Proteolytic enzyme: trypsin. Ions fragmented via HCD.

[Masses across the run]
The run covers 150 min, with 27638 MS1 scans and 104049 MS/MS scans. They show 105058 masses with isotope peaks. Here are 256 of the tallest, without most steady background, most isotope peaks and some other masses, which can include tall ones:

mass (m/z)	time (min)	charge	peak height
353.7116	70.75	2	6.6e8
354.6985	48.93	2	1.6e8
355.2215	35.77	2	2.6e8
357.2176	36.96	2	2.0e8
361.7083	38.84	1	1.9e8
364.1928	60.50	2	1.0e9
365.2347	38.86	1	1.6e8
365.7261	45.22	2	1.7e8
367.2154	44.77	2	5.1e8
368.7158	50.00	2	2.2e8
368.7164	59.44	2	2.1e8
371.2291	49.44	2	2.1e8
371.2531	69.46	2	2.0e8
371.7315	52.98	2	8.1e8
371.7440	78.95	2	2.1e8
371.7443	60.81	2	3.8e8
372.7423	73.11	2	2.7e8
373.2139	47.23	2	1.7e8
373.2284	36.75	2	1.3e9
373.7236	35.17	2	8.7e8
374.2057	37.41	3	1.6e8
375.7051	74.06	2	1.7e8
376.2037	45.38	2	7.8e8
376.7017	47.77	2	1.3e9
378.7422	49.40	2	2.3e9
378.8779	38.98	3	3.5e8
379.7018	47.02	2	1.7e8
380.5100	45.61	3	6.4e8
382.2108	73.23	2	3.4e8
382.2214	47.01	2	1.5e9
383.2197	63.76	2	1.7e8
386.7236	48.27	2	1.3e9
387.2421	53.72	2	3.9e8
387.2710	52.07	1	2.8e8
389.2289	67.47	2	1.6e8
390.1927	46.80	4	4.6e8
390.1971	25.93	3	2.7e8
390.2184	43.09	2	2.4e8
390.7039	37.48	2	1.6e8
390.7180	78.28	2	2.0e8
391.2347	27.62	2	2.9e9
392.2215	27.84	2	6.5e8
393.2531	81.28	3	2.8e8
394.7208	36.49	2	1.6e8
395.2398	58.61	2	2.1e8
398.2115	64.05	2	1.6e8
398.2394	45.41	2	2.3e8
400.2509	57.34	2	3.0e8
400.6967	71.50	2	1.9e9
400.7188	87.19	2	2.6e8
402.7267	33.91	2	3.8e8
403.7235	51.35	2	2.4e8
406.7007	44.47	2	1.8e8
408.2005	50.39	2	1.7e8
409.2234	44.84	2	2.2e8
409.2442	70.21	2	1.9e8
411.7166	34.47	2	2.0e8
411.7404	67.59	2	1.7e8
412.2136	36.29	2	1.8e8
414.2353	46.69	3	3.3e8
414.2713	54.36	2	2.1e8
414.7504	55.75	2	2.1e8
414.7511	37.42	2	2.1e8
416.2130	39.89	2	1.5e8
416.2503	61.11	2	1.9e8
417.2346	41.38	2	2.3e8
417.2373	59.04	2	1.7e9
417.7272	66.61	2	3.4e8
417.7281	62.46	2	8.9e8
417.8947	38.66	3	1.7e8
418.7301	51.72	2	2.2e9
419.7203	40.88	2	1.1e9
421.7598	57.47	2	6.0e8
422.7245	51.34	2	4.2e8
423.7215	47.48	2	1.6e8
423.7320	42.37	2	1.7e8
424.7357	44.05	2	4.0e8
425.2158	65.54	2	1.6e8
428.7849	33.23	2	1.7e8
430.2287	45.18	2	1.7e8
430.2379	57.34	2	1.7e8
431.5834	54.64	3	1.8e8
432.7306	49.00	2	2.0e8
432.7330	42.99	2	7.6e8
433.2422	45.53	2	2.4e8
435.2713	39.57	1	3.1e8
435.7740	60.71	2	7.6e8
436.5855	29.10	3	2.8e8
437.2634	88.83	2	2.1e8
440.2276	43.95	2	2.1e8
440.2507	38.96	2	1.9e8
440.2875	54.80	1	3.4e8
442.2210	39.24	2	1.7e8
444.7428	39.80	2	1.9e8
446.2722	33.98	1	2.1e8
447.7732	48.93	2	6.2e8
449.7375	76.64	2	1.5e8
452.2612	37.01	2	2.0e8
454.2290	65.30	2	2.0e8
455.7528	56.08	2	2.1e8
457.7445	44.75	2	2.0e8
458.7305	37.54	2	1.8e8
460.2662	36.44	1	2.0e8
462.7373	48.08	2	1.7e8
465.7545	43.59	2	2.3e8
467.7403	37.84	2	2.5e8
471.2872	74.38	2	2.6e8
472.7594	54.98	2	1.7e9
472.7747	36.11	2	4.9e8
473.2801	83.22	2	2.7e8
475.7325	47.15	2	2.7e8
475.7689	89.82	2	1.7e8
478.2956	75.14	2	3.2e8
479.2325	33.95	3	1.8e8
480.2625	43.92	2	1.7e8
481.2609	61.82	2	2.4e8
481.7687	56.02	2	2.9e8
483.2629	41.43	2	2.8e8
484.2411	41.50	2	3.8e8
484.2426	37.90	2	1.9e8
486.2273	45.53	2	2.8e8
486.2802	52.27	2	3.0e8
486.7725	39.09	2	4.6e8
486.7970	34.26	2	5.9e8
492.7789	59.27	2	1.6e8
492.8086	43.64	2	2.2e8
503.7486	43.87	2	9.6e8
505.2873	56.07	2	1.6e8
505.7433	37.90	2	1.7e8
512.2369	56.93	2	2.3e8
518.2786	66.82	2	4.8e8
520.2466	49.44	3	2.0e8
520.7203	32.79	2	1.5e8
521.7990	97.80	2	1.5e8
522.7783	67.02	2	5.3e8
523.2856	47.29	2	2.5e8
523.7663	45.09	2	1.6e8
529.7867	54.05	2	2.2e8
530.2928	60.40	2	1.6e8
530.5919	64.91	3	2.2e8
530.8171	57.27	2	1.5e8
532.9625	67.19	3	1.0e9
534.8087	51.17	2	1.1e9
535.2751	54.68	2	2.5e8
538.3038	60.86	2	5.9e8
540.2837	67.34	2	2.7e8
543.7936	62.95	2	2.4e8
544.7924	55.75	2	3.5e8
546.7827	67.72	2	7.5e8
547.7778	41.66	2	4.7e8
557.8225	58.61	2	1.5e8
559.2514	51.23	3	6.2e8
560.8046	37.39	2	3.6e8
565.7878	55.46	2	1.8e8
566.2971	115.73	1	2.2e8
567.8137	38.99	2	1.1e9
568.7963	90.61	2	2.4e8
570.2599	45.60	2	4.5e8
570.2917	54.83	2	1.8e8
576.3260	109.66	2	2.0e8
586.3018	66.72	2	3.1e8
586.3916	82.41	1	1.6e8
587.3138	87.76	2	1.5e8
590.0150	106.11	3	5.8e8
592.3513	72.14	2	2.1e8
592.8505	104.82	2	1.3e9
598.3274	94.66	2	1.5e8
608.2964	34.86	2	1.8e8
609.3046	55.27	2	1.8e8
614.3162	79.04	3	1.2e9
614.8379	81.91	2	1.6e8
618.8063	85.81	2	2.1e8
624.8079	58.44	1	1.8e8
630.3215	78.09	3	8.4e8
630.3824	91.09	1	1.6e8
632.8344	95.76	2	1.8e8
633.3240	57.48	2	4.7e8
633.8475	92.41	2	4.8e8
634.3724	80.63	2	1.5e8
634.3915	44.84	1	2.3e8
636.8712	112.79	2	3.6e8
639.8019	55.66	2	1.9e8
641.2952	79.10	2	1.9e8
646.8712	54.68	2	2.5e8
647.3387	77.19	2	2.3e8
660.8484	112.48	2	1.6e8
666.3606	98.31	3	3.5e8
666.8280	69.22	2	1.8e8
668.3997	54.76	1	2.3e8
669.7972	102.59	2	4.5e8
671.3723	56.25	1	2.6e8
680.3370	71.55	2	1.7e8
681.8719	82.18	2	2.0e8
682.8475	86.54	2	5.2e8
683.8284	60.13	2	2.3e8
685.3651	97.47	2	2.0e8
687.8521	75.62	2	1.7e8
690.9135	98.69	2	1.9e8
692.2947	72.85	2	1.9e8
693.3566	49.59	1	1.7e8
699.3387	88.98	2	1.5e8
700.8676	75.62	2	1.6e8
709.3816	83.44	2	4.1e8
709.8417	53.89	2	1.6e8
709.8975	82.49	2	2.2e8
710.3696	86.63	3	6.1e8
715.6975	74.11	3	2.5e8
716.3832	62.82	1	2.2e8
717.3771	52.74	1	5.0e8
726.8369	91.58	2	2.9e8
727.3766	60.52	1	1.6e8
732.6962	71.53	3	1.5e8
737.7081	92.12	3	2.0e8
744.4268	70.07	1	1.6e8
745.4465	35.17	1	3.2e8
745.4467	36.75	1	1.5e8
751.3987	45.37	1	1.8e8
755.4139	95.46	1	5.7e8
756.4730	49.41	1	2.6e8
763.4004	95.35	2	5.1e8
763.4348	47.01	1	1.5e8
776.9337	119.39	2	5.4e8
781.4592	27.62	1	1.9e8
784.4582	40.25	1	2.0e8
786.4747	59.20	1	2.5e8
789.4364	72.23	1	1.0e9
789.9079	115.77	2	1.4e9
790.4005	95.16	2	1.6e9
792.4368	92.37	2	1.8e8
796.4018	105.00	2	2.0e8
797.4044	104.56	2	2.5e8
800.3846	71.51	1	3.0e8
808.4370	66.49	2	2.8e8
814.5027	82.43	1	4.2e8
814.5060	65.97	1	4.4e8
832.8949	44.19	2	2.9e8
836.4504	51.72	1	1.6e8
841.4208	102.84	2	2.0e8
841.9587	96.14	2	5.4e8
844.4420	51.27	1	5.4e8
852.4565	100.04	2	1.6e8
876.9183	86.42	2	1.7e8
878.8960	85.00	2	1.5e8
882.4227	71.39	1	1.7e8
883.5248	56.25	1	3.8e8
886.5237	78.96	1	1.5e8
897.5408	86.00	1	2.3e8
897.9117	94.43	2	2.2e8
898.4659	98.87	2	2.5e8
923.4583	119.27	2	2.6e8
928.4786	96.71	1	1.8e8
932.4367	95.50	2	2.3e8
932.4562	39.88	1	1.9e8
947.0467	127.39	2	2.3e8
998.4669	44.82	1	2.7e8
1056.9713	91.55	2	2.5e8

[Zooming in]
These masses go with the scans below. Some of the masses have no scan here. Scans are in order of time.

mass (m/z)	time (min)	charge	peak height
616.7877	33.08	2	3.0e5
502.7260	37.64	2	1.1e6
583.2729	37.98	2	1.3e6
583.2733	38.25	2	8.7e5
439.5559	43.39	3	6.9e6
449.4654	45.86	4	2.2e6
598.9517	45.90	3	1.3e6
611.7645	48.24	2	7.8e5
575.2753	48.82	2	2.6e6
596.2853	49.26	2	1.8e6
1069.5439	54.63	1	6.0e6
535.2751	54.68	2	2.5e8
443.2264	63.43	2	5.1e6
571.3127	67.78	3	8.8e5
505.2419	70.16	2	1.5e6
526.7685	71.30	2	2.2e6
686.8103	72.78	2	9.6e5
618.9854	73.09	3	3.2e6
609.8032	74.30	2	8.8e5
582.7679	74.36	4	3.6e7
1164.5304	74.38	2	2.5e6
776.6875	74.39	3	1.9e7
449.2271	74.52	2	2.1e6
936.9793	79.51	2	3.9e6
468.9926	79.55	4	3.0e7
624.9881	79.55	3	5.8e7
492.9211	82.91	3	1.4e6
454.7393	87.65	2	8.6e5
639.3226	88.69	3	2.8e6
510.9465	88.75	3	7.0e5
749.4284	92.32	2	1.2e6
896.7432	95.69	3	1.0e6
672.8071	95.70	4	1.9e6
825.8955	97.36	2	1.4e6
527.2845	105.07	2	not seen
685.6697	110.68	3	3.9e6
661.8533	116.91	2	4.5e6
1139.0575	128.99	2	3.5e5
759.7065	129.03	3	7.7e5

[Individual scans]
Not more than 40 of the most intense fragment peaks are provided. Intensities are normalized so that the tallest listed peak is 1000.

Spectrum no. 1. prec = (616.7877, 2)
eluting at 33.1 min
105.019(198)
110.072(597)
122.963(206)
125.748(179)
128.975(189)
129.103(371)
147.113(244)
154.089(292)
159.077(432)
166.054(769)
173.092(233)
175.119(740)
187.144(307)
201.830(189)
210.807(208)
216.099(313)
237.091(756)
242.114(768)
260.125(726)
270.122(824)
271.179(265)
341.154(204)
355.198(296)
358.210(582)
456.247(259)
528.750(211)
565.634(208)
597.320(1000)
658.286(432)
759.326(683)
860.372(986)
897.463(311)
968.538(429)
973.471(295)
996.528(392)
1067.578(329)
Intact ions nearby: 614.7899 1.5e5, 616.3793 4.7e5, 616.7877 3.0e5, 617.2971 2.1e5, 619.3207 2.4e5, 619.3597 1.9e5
Peptide matches: {"TGTLTTSETAHN": 0.99}
Fragment matches:
270.122	y2
341.154	y3
658.286	y6
759.326	y7
860.372	y8
973.471	y9
159.077	b2
260.125	b3
528.750	y10-H2O(2+)
242.114	b3-H2O
355.198	b4-H2O
456.247	b5-H2O
173.092	internal-TA
110.072	immonium H

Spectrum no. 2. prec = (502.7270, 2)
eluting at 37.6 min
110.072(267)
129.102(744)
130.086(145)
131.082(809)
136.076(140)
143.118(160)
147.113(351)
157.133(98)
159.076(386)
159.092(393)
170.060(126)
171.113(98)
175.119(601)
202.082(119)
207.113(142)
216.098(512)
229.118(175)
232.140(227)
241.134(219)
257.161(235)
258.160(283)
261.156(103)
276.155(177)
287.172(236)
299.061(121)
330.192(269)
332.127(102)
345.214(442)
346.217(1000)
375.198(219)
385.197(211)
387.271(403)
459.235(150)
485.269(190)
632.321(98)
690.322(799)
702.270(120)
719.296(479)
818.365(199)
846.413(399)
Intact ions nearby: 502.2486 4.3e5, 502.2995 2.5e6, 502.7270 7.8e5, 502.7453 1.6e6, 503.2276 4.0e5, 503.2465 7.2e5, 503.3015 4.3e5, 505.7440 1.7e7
Peptide matches: {"WVNEEDGR": 0.99}
Fragment matches:
175.119	y1
232.140	y2
719.296	y6
818.365	y7
702.270	y6-NH3
258.160	a2
159.092	immonium W

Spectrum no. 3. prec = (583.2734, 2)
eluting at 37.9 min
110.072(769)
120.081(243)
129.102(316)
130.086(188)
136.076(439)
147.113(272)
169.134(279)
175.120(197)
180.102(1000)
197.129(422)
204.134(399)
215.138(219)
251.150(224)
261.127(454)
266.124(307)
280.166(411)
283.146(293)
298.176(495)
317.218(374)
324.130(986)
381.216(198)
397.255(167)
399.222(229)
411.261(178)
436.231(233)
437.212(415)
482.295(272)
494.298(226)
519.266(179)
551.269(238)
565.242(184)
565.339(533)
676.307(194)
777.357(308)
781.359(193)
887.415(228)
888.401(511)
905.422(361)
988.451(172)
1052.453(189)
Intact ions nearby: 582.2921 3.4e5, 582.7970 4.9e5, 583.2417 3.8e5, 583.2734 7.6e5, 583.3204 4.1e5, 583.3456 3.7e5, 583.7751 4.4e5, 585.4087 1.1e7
Peptide matches: {"IM[+15.9949]QTDEDIGK": 0.55, "IM[+15.9949]QSDEEIGK": 0.45}
More than one peptide fits the precursor and some of the fragments.
Fragment matches, taking the likeliest candidate:
147.113	y1
204.134	y2
317.218	y3
777.357	y7
905.422	y8
1052.453	y9
261.127	b2
129.102	y1-H2O
130.086	y1-NH3
887.415	y8-H2O
888.401	y8-NH3
988.451	y9-CH4SO
197.129	b2-CH4SO

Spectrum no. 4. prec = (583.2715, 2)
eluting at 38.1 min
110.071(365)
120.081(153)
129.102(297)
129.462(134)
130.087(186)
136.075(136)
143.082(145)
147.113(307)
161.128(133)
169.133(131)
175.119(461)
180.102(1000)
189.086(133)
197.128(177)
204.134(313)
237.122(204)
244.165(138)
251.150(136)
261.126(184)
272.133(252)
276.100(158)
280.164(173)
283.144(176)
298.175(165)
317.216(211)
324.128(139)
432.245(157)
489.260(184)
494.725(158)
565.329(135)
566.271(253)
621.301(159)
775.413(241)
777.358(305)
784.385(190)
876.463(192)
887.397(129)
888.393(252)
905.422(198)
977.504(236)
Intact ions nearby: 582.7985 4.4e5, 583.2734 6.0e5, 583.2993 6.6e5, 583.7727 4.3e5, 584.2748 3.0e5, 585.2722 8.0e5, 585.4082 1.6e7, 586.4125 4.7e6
Peptide matches: {"IM[+15.9949]QSDEEIGK": 0.45, "IM[+15.9949]QTDEDIGK": 0.35}
More than one peptide fits the precursor and some of the fragments.
Fragment matches, taking the likeliest candidate:
147.113	y1
204.134	y2
317.216	y3
777.358	y7
905.422	y8
261.126	b2
129.102	y1-H2O
130.087	y1-NH3
887.397	y8-H2O
888.393	y8-NH3
197.128	b2-CH4SO

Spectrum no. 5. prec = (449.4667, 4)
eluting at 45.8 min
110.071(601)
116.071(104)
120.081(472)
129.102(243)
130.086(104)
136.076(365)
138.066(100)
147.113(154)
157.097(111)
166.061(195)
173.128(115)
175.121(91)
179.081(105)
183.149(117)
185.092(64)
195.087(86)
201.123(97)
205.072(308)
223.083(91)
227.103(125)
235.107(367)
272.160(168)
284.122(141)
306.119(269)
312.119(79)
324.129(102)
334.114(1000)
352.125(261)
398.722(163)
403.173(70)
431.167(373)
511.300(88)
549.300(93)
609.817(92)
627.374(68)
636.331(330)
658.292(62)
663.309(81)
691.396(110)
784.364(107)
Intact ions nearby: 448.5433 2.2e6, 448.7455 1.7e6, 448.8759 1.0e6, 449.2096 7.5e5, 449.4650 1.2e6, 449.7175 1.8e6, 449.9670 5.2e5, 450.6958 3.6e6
Peptide matches: {"SPNDYDDHQVLHQVK": 0.90}
Fragment matches:
147.113	y1
511.300	y4
609.817	y10(2+)
185.092	b2
129.102	y1-H2O
130.086	y1-NH3
157.097	a2
110.071	immonium H
136.076	immonium Y

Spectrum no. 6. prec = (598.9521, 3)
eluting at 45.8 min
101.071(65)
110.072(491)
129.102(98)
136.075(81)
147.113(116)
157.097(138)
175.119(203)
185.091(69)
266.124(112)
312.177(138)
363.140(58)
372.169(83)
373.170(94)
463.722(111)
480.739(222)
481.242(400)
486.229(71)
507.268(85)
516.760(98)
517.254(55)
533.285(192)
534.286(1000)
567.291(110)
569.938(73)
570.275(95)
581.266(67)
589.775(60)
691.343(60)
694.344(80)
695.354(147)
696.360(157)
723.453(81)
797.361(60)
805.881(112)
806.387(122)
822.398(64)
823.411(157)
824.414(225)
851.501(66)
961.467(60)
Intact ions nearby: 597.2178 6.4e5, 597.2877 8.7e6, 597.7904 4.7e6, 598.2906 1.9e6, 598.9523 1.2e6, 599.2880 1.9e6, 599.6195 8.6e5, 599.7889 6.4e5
Peptide matches: {"SPNDYDDHQVLHQVK": 0.90}
Fragment matches:
147.113	y1
723.453	y6
851.501	y7
691.343	y11(2+)
805.881	y13(2+)
569.938	y14(3+)
185.091	b2
129.102	y1-H2O
797.361	y13-NH3(2+)
157.097	a2
101.071	immonium Q
110.072	immonium H
136.075	immonium Y
570.275	y14(3+) iso1
806.387	y13(2+) iso1

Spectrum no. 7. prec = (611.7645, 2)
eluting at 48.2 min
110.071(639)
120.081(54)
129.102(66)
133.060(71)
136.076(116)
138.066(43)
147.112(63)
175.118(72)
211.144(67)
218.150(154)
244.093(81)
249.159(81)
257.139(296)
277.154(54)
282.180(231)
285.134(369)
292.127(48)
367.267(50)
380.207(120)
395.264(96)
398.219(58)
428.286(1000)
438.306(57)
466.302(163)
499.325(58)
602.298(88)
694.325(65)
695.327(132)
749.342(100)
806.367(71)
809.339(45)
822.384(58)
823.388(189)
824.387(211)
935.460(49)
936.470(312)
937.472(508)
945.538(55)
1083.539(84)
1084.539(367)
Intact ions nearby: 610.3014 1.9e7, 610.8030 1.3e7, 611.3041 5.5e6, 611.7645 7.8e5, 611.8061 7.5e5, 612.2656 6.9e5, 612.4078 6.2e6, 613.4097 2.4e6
Peptide matches: {"DQETPNEDFK": 0.90}
Fragment matches:
147.112	y1
749.342	y6
244.093	b2
129.102	y1-H2O
277.154	y2-NH3
120.081	immonium F

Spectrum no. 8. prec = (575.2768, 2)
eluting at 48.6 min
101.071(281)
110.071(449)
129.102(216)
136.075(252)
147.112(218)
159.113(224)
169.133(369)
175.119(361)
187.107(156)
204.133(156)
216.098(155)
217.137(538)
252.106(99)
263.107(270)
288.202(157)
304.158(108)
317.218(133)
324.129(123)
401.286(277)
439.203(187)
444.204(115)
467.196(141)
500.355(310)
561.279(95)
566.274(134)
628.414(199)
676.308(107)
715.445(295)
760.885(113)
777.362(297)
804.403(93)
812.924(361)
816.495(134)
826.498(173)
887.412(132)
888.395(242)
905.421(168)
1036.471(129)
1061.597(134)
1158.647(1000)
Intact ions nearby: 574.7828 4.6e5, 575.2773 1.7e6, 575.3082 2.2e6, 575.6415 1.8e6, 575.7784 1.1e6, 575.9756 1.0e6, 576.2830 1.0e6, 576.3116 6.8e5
Peptide matches: {"IMQTDEDIGK": 0.99}
Fragment matches:
147.112	y1
204.133	y2
317.218	y3
561.279	y5
676.308	y6
777.362	y7
905.421	y8
1036.471	y9
129.102	y1-H2O
187.107	y2-NH3
887.412	y8-H2O
888.395	y8-NH3
444.204	y8-H2O(2+)
217.137	a2
566.274	precursor-H2O(2+)
101.071	immonium Q

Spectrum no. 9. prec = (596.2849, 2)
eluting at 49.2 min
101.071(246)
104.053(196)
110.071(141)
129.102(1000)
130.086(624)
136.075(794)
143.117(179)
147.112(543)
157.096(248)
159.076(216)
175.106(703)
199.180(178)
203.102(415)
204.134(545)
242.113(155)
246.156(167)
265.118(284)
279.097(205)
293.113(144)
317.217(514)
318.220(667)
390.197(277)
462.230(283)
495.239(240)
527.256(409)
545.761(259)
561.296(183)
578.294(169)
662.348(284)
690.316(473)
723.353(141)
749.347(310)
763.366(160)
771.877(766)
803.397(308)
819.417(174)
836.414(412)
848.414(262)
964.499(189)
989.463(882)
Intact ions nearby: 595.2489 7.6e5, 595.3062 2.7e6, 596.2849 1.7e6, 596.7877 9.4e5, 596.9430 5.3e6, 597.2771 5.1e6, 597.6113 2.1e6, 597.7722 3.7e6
Peptide matches: {"NTQVMDENLK": 0.90}
Fragment matches:
147.112	y1
749.347	y6
848.414	y7
129.102	y1-H2O
130.086	y1-NH3
101.071	immonium Q
104.053	immonium M

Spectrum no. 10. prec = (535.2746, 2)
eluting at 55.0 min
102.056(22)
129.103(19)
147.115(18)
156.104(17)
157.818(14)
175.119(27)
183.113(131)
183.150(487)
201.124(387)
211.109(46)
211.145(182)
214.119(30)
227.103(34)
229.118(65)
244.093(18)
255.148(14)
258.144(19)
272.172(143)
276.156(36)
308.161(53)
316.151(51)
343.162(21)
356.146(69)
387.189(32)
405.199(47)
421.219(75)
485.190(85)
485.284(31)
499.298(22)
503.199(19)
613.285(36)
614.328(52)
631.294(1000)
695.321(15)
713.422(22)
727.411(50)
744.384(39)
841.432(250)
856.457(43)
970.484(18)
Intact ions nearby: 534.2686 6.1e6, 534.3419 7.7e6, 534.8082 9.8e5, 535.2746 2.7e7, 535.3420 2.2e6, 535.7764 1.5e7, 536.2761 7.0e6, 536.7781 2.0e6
Peptide matches: {"EVPIPEEEK": 0.99}
Fragment matches:
147.115	y1
276.156	y2
405.199	y3
631.294	y5
316.151	y5(2+)
744.384	y6
841.432	y7
421.219	y7(2+)
229.118	b2
129.103	y1-H2O
258.144	y2-H2O
387.189	y3-H2O
613.285	y5-H2O
211.109	b2-H2O
308.161	b3-H2O
102.056	a1
201.124	a2
183.150	internal-PI-CO
211.145	internal-PI
227.103	internal-PE
356.146	internal-PEE
485.190	internal-PEEE
695.321	internal-PIPEEE

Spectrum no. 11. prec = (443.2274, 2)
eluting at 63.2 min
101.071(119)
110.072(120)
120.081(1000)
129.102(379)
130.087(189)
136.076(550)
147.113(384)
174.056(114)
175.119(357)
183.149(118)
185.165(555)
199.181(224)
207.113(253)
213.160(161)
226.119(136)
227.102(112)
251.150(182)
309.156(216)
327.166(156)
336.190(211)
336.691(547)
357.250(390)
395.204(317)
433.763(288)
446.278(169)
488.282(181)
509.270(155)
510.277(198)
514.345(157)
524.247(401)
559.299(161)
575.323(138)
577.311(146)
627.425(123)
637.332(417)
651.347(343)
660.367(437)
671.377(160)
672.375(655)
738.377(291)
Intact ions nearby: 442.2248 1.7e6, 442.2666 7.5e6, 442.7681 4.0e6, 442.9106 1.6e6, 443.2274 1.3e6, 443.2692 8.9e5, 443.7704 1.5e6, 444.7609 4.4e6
Peptide matches: {"FSYALER": 0.95}
Fragment matches:
175.119	y1
488.282	y4
651.347	y5
738.377	y6
207.113	a2
120.081	immonium F
136.076	immonium Y

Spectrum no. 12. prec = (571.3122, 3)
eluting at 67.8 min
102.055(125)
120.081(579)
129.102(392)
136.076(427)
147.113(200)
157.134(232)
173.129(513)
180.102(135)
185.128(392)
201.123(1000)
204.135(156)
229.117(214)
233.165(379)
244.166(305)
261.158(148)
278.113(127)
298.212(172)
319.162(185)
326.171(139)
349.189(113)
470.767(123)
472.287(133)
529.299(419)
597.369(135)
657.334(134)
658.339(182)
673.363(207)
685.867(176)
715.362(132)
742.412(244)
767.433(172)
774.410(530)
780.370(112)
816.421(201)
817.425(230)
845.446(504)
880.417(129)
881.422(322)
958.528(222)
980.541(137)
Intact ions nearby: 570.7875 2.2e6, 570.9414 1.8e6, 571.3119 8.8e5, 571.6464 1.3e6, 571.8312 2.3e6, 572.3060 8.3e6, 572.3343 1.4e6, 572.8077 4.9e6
Peptide matches: {"DILDDLSSQKPQKPK": 0.90}
Fragment matches:
147.113	y1
244.166	y2
597.369	y5
685.867	y12(2+)
742.412	y13(2+)
229.117	b2
129.102	y1-H2O
774.410	b14-H2O(2+)
201.123	a2

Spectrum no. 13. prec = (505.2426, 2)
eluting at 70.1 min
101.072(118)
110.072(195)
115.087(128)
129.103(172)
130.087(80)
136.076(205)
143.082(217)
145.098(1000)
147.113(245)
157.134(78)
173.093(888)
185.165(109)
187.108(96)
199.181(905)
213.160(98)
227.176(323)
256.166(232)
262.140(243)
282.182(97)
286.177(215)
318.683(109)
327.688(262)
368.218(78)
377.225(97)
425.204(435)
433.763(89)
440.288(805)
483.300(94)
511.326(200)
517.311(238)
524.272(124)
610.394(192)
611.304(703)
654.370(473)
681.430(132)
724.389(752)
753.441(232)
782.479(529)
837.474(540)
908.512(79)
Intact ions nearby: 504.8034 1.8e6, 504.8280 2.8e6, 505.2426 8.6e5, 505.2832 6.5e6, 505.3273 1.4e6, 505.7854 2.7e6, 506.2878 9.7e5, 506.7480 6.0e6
Peptide matches: {"NDLQNFMK": 0.60}
Fragment matches:
147.113	y1
129.103	y1-H2O
130.087	y1-NH3
101.072	immonium Q

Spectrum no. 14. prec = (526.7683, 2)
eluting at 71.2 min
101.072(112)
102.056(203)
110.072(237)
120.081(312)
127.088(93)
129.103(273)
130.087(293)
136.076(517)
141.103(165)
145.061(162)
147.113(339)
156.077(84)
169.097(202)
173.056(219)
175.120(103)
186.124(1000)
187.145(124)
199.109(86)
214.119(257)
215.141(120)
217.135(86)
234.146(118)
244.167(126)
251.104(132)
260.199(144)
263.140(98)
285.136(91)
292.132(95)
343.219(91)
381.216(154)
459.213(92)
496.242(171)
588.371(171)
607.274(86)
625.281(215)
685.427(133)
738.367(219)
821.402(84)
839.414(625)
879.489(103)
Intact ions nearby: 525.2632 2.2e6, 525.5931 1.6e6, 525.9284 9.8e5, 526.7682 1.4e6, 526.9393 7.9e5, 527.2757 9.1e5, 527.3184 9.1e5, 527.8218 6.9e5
Peptide matches: {"NVTLEDFSK": 0.99}
Fragment matches:
147.113	y1
234.146	y2
381.216	y3
496.242	y4
625.281	y5
738.367	y6
839.414	y7
214.119	b2
129.103	y1-H2O
130.087	y1-NH3
607.274	y5-H2O
821.402	y7-H2O
186.124	a2
187.145	internal-TL-CO
215.141	internal-TL
459.213	internal-TLED
102.056	immonium E
120.081	immonium F

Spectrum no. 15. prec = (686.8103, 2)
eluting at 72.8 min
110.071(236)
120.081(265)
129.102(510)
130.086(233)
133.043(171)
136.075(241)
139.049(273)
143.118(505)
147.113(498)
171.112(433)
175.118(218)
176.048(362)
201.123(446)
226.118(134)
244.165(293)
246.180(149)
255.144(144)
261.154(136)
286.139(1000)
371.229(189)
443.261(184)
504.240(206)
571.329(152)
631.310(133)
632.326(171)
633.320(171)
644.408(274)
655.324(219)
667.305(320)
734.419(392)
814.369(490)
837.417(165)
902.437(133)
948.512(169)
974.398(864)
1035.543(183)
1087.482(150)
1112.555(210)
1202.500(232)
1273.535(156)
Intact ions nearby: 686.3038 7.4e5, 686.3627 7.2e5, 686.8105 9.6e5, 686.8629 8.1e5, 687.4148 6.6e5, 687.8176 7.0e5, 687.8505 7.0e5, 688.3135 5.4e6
Peptide matches: no reliable match

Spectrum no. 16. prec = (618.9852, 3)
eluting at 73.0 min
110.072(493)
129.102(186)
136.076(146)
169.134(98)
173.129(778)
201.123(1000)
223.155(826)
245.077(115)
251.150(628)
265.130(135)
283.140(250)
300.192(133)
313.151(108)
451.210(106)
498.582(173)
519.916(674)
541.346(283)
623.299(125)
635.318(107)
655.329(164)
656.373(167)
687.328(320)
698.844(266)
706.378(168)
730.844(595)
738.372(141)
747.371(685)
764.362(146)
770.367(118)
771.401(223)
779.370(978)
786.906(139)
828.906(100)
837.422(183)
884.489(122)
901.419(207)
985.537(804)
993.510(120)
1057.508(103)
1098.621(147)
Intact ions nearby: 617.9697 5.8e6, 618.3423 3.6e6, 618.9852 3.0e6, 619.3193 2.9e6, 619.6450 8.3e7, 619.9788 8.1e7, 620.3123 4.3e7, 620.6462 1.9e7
Peptide matches: {"D[-18.0106]GKPVSAFHDIPLYADK": 0.35}
Fragment matches:
706.378	y6
738.372	y13(2+)
786.906	y14(2+)
283.140	b3
129.102	y1-H2O
265.130	b3-H2O
110.072	immonium H
136.076	immonium Y

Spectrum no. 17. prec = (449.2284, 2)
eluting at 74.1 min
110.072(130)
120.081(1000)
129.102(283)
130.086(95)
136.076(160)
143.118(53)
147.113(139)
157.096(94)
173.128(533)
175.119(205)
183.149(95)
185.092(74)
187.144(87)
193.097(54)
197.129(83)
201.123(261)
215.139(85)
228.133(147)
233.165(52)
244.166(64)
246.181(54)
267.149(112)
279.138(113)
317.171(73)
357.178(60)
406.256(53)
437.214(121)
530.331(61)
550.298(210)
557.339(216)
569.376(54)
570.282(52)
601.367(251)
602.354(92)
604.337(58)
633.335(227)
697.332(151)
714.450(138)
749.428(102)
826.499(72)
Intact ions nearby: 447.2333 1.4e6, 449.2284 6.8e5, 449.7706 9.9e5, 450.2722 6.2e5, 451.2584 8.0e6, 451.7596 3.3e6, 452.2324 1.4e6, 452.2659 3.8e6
Peptide matches: {"SLM[+15.9949]IFDR": 0.98}
Fragment matches:
175.119	y1
437.214	y3
550.298	y4
697.332	y5
201.123	b2
633.335	y5-CH4SO
173.128	a2
120.081	immonium F

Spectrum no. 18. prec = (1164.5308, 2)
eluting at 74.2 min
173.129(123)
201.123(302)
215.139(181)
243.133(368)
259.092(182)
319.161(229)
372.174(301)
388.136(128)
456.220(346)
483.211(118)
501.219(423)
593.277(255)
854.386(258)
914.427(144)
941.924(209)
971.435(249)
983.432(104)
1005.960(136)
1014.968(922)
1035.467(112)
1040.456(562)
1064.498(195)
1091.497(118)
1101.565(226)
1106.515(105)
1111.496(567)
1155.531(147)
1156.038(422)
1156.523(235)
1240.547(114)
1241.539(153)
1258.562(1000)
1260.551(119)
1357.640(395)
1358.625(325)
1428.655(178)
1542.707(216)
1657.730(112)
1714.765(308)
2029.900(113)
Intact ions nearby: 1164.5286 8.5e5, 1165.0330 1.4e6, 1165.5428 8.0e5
Peptide matches: {"IEEELGDNAVFAGENFHHGDK": 0.99}
Fragment matches:
319.161	y3
456.220	y4
593.277	y5
854.386	y7
983.432	y8
1040.456	y9
1111.496	y10
1258.562	y11
1357.640	y12
1428.655	y13
1542.707	y14
1657.730	y15
1714.765	y16
914.427	y17(2+)
243.133	b2
372.174	b3
501.219	b4
971.435	b9
1240.547	y11-H2O
1241.539	y11-NH3
483.211	b4-H2O
215.139	a2
1155.531	precursor-H2O(2+)
259.092	internal-EE
388.136	internal-EEE

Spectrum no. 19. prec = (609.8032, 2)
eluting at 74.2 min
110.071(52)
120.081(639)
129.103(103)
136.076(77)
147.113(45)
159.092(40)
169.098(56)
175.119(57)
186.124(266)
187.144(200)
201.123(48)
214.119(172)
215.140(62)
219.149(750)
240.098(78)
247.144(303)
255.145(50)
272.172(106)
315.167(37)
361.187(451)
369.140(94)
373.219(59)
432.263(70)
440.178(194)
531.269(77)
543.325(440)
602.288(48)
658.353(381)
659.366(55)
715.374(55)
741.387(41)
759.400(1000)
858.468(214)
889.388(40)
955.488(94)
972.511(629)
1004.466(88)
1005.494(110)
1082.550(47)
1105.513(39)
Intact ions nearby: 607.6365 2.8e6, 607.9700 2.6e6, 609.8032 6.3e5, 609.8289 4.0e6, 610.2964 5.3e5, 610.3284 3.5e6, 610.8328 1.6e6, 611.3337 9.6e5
Peptide matches: {"ITGGDMLPMQR": 0.60}
Fragment matches:
175.119	y1
531.269	y4
1004.466	y9
1105.513	y10
215.140	b2
187.144	a2

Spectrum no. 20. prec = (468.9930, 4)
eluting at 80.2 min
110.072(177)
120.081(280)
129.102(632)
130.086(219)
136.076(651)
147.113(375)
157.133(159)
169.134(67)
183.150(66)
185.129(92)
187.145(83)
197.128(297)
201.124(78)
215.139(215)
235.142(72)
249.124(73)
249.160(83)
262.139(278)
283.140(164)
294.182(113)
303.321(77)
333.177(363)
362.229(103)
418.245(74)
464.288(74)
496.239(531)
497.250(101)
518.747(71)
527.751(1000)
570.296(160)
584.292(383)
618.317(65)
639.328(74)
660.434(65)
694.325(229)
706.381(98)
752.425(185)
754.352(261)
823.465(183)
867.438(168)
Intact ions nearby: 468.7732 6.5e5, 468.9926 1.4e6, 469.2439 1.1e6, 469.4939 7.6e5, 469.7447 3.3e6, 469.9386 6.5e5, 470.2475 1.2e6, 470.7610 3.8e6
Peptide matches: {"DGKPVSAFHDIPLYADK": 0.90}
Fragment matches:
147.113	y1
262.139	y2
333.177	y3
496.239	y4
706.381	y6
527.751	b10(2+)
584.292	b11(2+)
129.102	y1-H2O
130.086	y1-NH3
283.140	b3-H2O
518.747	b10-H2O(2+)
169.134	internal-PV-CO
197.128	internal-PV
639.328	internal-PVSAFH
110.072	immonium H
120.081	immonium F
136.076	immonium Y

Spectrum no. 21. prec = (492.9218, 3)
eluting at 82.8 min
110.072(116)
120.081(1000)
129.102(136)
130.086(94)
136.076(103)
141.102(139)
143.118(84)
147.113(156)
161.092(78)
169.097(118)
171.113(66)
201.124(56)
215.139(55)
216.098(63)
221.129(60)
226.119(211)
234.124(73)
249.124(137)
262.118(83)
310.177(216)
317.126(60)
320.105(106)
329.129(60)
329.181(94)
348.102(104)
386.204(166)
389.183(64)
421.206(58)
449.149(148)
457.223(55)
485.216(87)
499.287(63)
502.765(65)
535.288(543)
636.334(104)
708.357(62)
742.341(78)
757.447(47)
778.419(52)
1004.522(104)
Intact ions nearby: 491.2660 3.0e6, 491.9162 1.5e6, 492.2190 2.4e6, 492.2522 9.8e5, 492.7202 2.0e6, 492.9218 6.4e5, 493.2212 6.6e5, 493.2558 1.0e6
Peptide matches: {"TSGINPEHLSFFK": 0.90}
Fragment matches:
147.113	y1
221.129	y3(2+)
778.419	y6
1004.522	y8
502.765	y8(2+)
129.102	y1-H2O
130.086	y1-NH3
161.092	a2
110.072	immonium H
120.081	immonium F

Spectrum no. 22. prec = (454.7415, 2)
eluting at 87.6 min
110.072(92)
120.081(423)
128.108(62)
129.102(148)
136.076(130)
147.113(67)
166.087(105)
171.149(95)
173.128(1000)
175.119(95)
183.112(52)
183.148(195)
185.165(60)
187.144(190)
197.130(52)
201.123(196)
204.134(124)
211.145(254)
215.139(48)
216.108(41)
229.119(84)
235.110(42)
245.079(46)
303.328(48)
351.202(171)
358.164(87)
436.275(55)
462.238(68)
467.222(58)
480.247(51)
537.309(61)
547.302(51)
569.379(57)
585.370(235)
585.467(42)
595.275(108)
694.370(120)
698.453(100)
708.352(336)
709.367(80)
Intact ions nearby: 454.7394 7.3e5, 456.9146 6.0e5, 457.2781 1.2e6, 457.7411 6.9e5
Peptide matches: {"SILDEFGK": 0.99}
Fragment matches:
147.113	y1
204.134	y2
351.202	y3
480.247	y4
595.275	y5
708.352	y6
201.123	b2
129.102	y1-H2O
462.238	y4-H2O
183.112	b2-H2O
173.128	a2
229.119	internal-LD
245.079	internal-DE
120.081	immonium F

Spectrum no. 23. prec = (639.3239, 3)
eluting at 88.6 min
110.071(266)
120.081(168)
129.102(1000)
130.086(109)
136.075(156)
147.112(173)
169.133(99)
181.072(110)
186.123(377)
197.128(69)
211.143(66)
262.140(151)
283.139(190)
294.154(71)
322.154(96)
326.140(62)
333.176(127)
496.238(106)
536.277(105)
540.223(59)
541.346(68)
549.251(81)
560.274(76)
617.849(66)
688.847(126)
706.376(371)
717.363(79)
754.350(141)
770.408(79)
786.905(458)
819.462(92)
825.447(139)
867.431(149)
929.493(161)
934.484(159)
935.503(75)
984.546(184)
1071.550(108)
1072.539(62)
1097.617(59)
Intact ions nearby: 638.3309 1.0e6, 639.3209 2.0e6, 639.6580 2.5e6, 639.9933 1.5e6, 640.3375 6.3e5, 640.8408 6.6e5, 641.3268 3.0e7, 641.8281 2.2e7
Relative to scan 20, the neutral mass is about 43.01 Da heavier. The peaks in common include that scan's y1, y2, y3, y4 and y6. Moved by the same mass, divided by the ion's charge: scan 20's b10(2+) to 549.251.
Peptide matches: {"[+43.0058]-DGKPVSAFHDIPLYADK": 0.75}
Fragment matches:
147.112	y1
262.140	y2
333.176	y3
496.238	y4
706.376	y6
819.462	y7
934.484	y8
1071.550	y9
536.277	y9(2+)
688.847	y12(2+)
786.905	y14(2+)
549.251	b10(2+)
129.102	y1-H2O
130.086	y1-NH3
326.140	b3-H2O
169.133	internal-PV-CO
186.123	internal-GK
197.128	internal-PV
211.143	internal-IP
560.274	internal-PLYAD
110.071	immonium H
120.081	immonium F
136.075	immonium Y

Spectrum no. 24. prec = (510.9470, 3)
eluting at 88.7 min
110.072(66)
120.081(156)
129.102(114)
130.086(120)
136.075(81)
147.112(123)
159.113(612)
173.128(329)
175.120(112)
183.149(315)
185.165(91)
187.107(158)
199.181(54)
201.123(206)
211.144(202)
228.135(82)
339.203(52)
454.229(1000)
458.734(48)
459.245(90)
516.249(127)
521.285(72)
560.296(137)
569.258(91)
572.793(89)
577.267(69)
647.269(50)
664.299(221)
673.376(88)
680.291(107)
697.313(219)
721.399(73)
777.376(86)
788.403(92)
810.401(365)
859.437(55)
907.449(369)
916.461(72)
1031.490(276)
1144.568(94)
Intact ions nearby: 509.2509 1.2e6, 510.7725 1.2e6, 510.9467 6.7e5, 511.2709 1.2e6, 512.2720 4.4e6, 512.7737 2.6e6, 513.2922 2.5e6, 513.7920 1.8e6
Peptide matches: {"LNLATQILSNSSNR": 0.90}
Fragment matches:
175.120	y1
577.267	y5
664.299	y6
777.376	y7
560.296	y10(2+)
228.135	b2
647.269	y6-NH3

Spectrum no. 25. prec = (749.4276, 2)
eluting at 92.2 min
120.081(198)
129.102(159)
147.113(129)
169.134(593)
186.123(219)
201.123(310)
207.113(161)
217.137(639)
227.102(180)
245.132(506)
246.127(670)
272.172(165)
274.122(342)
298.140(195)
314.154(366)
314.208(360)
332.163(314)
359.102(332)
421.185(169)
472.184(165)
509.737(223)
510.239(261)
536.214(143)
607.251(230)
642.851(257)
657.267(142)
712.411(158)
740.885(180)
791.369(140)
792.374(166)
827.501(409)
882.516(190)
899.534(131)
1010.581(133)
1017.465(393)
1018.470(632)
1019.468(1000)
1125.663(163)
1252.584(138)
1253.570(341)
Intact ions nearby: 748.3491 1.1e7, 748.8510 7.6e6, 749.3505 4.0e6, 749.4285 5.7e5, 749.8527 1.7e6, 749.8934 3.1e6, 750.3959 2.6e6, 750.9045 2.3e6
Peptide matches: {"C[+57.0215]IVGLQPNGTIVVK": 0.90}
Fragment matches:
147.113	y1
827.501	y8
1125.663	y11
274.122	b2
129.102	y1-H2O
246.127	a2

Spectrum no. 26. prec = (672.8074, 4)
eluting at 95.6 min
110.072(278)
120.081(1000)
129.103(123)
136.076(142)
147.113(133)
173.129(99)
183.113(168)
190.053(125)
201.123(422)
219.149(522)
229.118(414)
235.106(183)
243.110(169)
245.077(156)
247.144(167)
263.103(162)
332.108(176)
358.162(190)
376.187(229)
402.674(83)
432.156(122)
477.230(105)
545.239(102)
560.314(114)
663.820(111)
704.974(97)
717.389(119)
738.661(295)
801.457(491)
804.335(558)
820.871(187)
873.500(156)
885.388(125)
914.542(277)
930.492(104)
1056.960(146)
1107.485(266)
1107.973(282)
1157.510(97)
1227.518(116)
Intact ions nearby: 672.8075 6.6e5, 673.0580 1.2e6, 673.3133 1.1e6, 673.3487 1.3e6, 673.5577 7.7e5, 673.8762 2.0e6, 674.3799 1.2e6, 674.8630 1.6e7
Peptide matches: {"LDFVTDDLEYHLANTHPDDTNDK": 0.90}
Fragment matches:
147.113	y1
477.230	y4
804.335	y7
402.674	y7(2+)
1227.518	y11
820.871	y14(2+)
885.388	y15(2+)
1056.960	y18(2+)
704.974	y18(3+)
1107.485	y19(2+)
738.661	y19(3+)
229.118	b2
376.187	b3
129.103	y1-H2O
201.123	a2
219.149	internal-FV-CO
235.106	internal-DF-CO
247.144	internal-FV
263.103	internal-DF
332.108	internal-TDD
358.162	internal-DLE
110.072	immonium H
120.081	immonium F
136.076	immonium Y

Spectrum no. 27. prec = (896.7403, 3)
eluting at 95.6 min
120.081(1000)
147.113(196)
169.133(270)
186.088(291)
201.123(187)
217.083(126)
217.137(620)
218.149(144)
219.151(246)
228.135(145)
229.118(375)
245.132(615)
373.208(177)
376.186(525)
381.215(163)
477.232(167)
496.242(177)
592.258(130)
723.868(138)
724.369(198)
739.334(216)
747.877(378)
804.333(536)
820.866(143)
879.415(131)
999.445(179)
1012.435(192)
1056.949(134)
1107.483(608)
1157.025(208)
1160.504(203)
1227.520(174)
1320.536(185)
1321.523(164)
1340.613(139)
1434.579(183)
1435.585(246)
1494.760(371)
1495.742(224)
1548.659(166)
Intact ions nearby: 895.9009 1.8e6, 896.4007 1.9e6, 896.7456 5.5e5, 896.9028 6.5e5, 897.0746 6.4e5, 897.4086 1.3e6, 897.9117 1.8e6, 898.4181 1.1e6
Same neutral mass as scan 26, in a different charge state and at about the same time. Shared peaks include that scan's b3, y1, y4, y7, y11, y14(2+), y18(2+) and y19(2+).
Peptide matches: {"LDFVTDDLEYHLANTHPDDTNDK": 0.99}
Fragment matches:
147.113	y1
477.232	y4
592.258	y5
804.333	y7
1227.520	y11
1340.613	y12
739.334	y13(2+)
820.866	y14(2+)
999.445	y17(2+)
1056.949	y18(2+)
1107.483	y19(2+)
229.118	b2
376.186	b3
1157.025	b20(2+)
201.123	a2
186.088	internal-AN
217.083	internal-TD
120.081	immonium F

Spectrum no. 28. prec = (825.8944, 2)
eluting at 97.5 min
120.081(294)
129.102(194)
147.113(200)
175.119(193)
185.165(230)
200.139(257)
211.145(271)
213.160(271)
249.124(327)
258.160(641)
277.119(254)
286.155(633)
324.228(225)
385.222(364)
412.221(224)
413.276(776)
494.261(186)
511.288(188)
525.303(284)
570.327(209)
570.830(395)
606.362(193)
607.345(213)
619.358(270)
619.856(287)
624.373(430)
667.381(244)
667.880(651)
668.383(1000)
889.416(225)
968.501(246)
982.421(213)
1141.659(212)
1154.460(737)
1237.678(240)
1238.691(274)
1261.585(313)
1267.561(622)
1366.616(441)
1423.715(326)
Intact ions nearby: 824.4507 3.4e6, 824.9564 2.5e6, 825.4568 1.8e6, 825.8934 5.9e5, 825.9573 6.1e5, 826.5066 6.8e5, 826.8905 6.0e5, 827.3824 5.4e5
Peptide matches: {"EFLSGDLIEAEDNAK": 0.90}
Fragment matches:
147.113	y1
889.416	y8
1261.585	y12
277.119	b2
129.102	y1-H2O
200.139	y2-H2O
249.124	a2
120.081	immonium F

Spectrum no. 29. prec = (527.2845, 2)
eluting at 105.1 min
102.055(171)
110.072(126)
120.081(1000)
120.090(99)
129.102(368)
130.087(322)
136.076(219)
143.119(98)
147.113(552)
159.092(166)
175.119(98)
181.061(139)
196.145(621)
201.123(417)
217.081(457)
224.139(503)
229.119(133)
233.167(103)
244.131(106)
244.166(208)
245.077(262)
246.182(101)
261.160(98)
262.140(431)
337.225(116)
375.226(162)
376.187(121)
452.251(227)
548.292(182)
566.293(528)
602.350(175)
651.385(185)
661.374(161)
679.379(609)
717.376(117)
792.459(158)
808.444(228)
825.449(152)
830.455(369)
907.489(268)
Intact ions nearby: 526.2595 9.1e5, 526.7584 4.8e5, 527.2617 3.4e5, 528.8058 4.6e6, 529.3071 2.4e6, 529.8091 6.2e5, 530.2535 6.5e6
Peptide matches: {"DLFALSYPK": 0.45}
Fragment matches:
147.113	y1
244.166	y2
825.449	y7
229.119	b2
376.187	b3
129.102	y1-H2O
130.087	y1-NH3
201.123	a2
120.081	immonium F
136.076	immonium Y

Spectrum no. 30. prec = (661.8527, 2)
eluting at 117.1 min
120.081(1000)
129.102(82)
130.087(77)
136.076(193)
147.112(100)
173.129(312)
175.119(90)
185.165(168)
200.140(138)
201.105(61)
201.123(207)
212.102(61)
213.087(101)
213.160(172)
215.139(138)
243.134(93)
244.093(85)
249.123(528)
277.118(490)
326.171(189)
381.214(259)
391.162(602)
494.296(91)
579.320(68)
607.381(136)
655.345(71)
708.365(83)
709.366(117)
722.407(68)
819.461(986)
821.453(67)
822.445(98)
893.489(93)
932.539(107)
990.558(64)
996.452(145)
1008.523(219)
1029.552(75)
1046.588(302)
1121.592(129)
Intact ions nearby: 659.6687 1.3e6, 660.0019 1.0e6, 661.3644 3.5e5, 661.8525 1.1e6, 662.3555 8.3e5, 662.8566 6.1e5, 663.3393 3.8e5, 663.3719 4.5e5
Peptide matches: {"FENLPDLISFK": 0.99}
Fragment matches:
147.112	y1
381.214	y3
494.296	y4
607.381	y5
722.407	y6
819.461	y7
932.539	y8
1046.588	y9
277.118	b2
391.162	b3
129.102	y1-H2O
130.087	y1-NH3
1029.552	y9-NH3
249.123	a2
173.129	internal-IS-CO
201.123	internal-IS
213.087	internal-PD
244.093	internal-EN
326.171	internal-LPD
120.081	immonium F

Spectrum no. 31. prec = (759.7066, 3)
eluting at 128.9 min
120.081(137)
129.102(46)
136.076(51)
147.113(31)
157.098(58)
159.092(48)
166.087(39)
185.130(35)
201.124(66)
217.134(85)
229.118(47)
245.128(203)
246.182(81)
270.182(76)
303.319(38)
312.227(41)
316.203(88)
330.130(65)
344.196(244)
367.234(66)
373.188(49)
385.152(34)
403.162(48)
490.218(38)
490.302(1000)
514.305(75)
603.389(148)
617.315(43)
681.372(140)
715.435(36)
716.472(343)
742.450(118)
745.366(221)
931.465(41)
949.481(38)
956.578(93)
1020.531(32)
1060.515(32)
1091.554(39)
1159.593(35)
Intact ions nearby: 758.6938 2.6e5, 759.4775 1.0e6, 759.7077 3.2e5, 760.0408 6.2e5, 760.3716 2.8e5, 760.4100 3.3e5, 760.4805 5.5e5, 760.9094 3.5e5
Peptide matches: {"WDTVPMQFLVESVPQM[+15.9949]TPR": 0.85}
Fragment matches:
745.366	y6
373.188	y6(2+)
931.465	y8
1060.515	y9
1159.593	y10
403.162	b3
681.372	y6-CH4SO
385.152	b3-H2O
120.081	immonium F
159.092	immonium W

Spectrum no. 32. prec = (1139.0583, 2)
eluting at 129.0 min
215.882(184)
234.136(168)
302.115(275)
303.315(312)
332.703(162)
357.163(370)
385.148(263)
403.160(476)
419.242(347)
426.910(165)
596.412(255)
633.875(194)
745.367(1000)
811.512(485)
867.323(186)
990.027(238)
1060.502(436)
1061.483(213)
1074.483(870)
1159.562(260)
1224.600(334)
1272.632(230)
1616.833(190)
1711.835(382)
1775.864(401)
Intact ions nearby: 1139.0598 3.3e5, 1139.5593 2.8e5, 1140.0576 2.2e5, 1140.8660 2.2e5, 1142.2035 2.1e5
The same neutral mass as scan 31, at another charge and at about the same time. Recurring here: that scan's b3, y6 and y9.
Peptide matches: {"WDTVPMQFLVESVPQM[+15.9949]TPR": 0.90}
Fragment matches:
745.367	y6
1060.502	y9
1159.562	y10
1775.864	y15
302.115	b2
403.160	b3
385.148	b3-H2O

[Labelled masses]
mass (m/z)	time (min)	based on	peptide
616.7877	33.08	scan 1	TGTLTTSETAHN
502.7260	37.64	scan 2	WVNEEDGR
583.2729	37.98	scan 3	IM[+15.9949]QTDEDIGK (uncertain)
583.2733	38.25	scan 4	IM[+15.9949]QSDEEIGK (only a guess)
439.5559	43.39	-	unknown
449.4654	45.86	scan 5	SPNDYDDHQVLHQVK
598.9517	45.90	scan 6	SPNDYDDHQVLHQVK
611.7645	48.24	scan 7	DQETPNEDFK
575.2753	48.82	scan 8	IMQTDEDIGK
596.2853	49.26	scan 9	NTQVMDENLK
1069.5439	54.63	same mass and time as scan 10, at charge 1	EVPIPEEEK
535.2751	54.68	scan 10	EVPIPEEEK
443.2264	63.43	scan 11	FSYALER
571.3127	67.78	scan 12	DILDDLSSQKPQKPK
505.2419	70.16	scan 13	NDLQNFMK (uncertain)
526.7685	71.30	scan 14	NVTLEDFSK
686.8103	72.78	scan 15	unknown
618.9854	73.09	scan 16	D[-18.0106]GKPVSAFHDIPLYADK (only a guess)
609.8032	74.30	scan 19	ITGGDMLPMQR (uncertain)
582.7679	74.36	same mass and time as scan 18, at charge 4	IEEELGDNAVFAGENFHHGDK
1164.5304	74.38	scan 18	IEEELGDNAVFAGENFHHGDK
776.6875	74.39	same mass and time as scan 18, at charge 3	IEEELGDNAVFAGENFHHGDK
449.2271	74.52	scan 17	SLM[+15.9949]IFDR
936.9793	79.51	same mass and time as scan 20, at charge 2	DGKPVSAFHDIPLYADK
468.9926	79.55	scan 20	DGKPVSAFHDIPLYADK
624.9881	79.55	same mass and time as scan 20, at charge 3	DGKPVSAFHDIPLYADK
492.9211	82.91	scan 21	TSGINPEHLSFFK
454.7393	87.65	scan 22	SILDEFGK
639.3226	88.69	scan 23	[+43.0058]-DGKPVSAFHDIPLYADK (uncertain)
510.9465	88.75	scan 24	LNLATQILSNSSNR
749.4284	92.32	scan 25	C[+57.0215]IVGLQPNGTIVVK
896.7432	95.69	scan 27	LDFVTDDLEYHLANTHPDDTNDK
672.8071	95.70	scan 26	LDFVTDDLEYHLANTHPDDTNDK
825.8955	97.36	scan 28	EFLSGDLIEAEDNAK
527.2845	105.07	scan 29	DLFALSYPK (only a guess)
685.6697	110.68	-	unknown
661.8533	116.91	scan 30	FENLPDLISFK
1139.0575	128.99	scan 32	WDTVPMQFLVESVPQM[+15.9949]TPR
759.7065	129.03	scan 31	WDTVPMQFLVESVPQM[+15.9949]TPR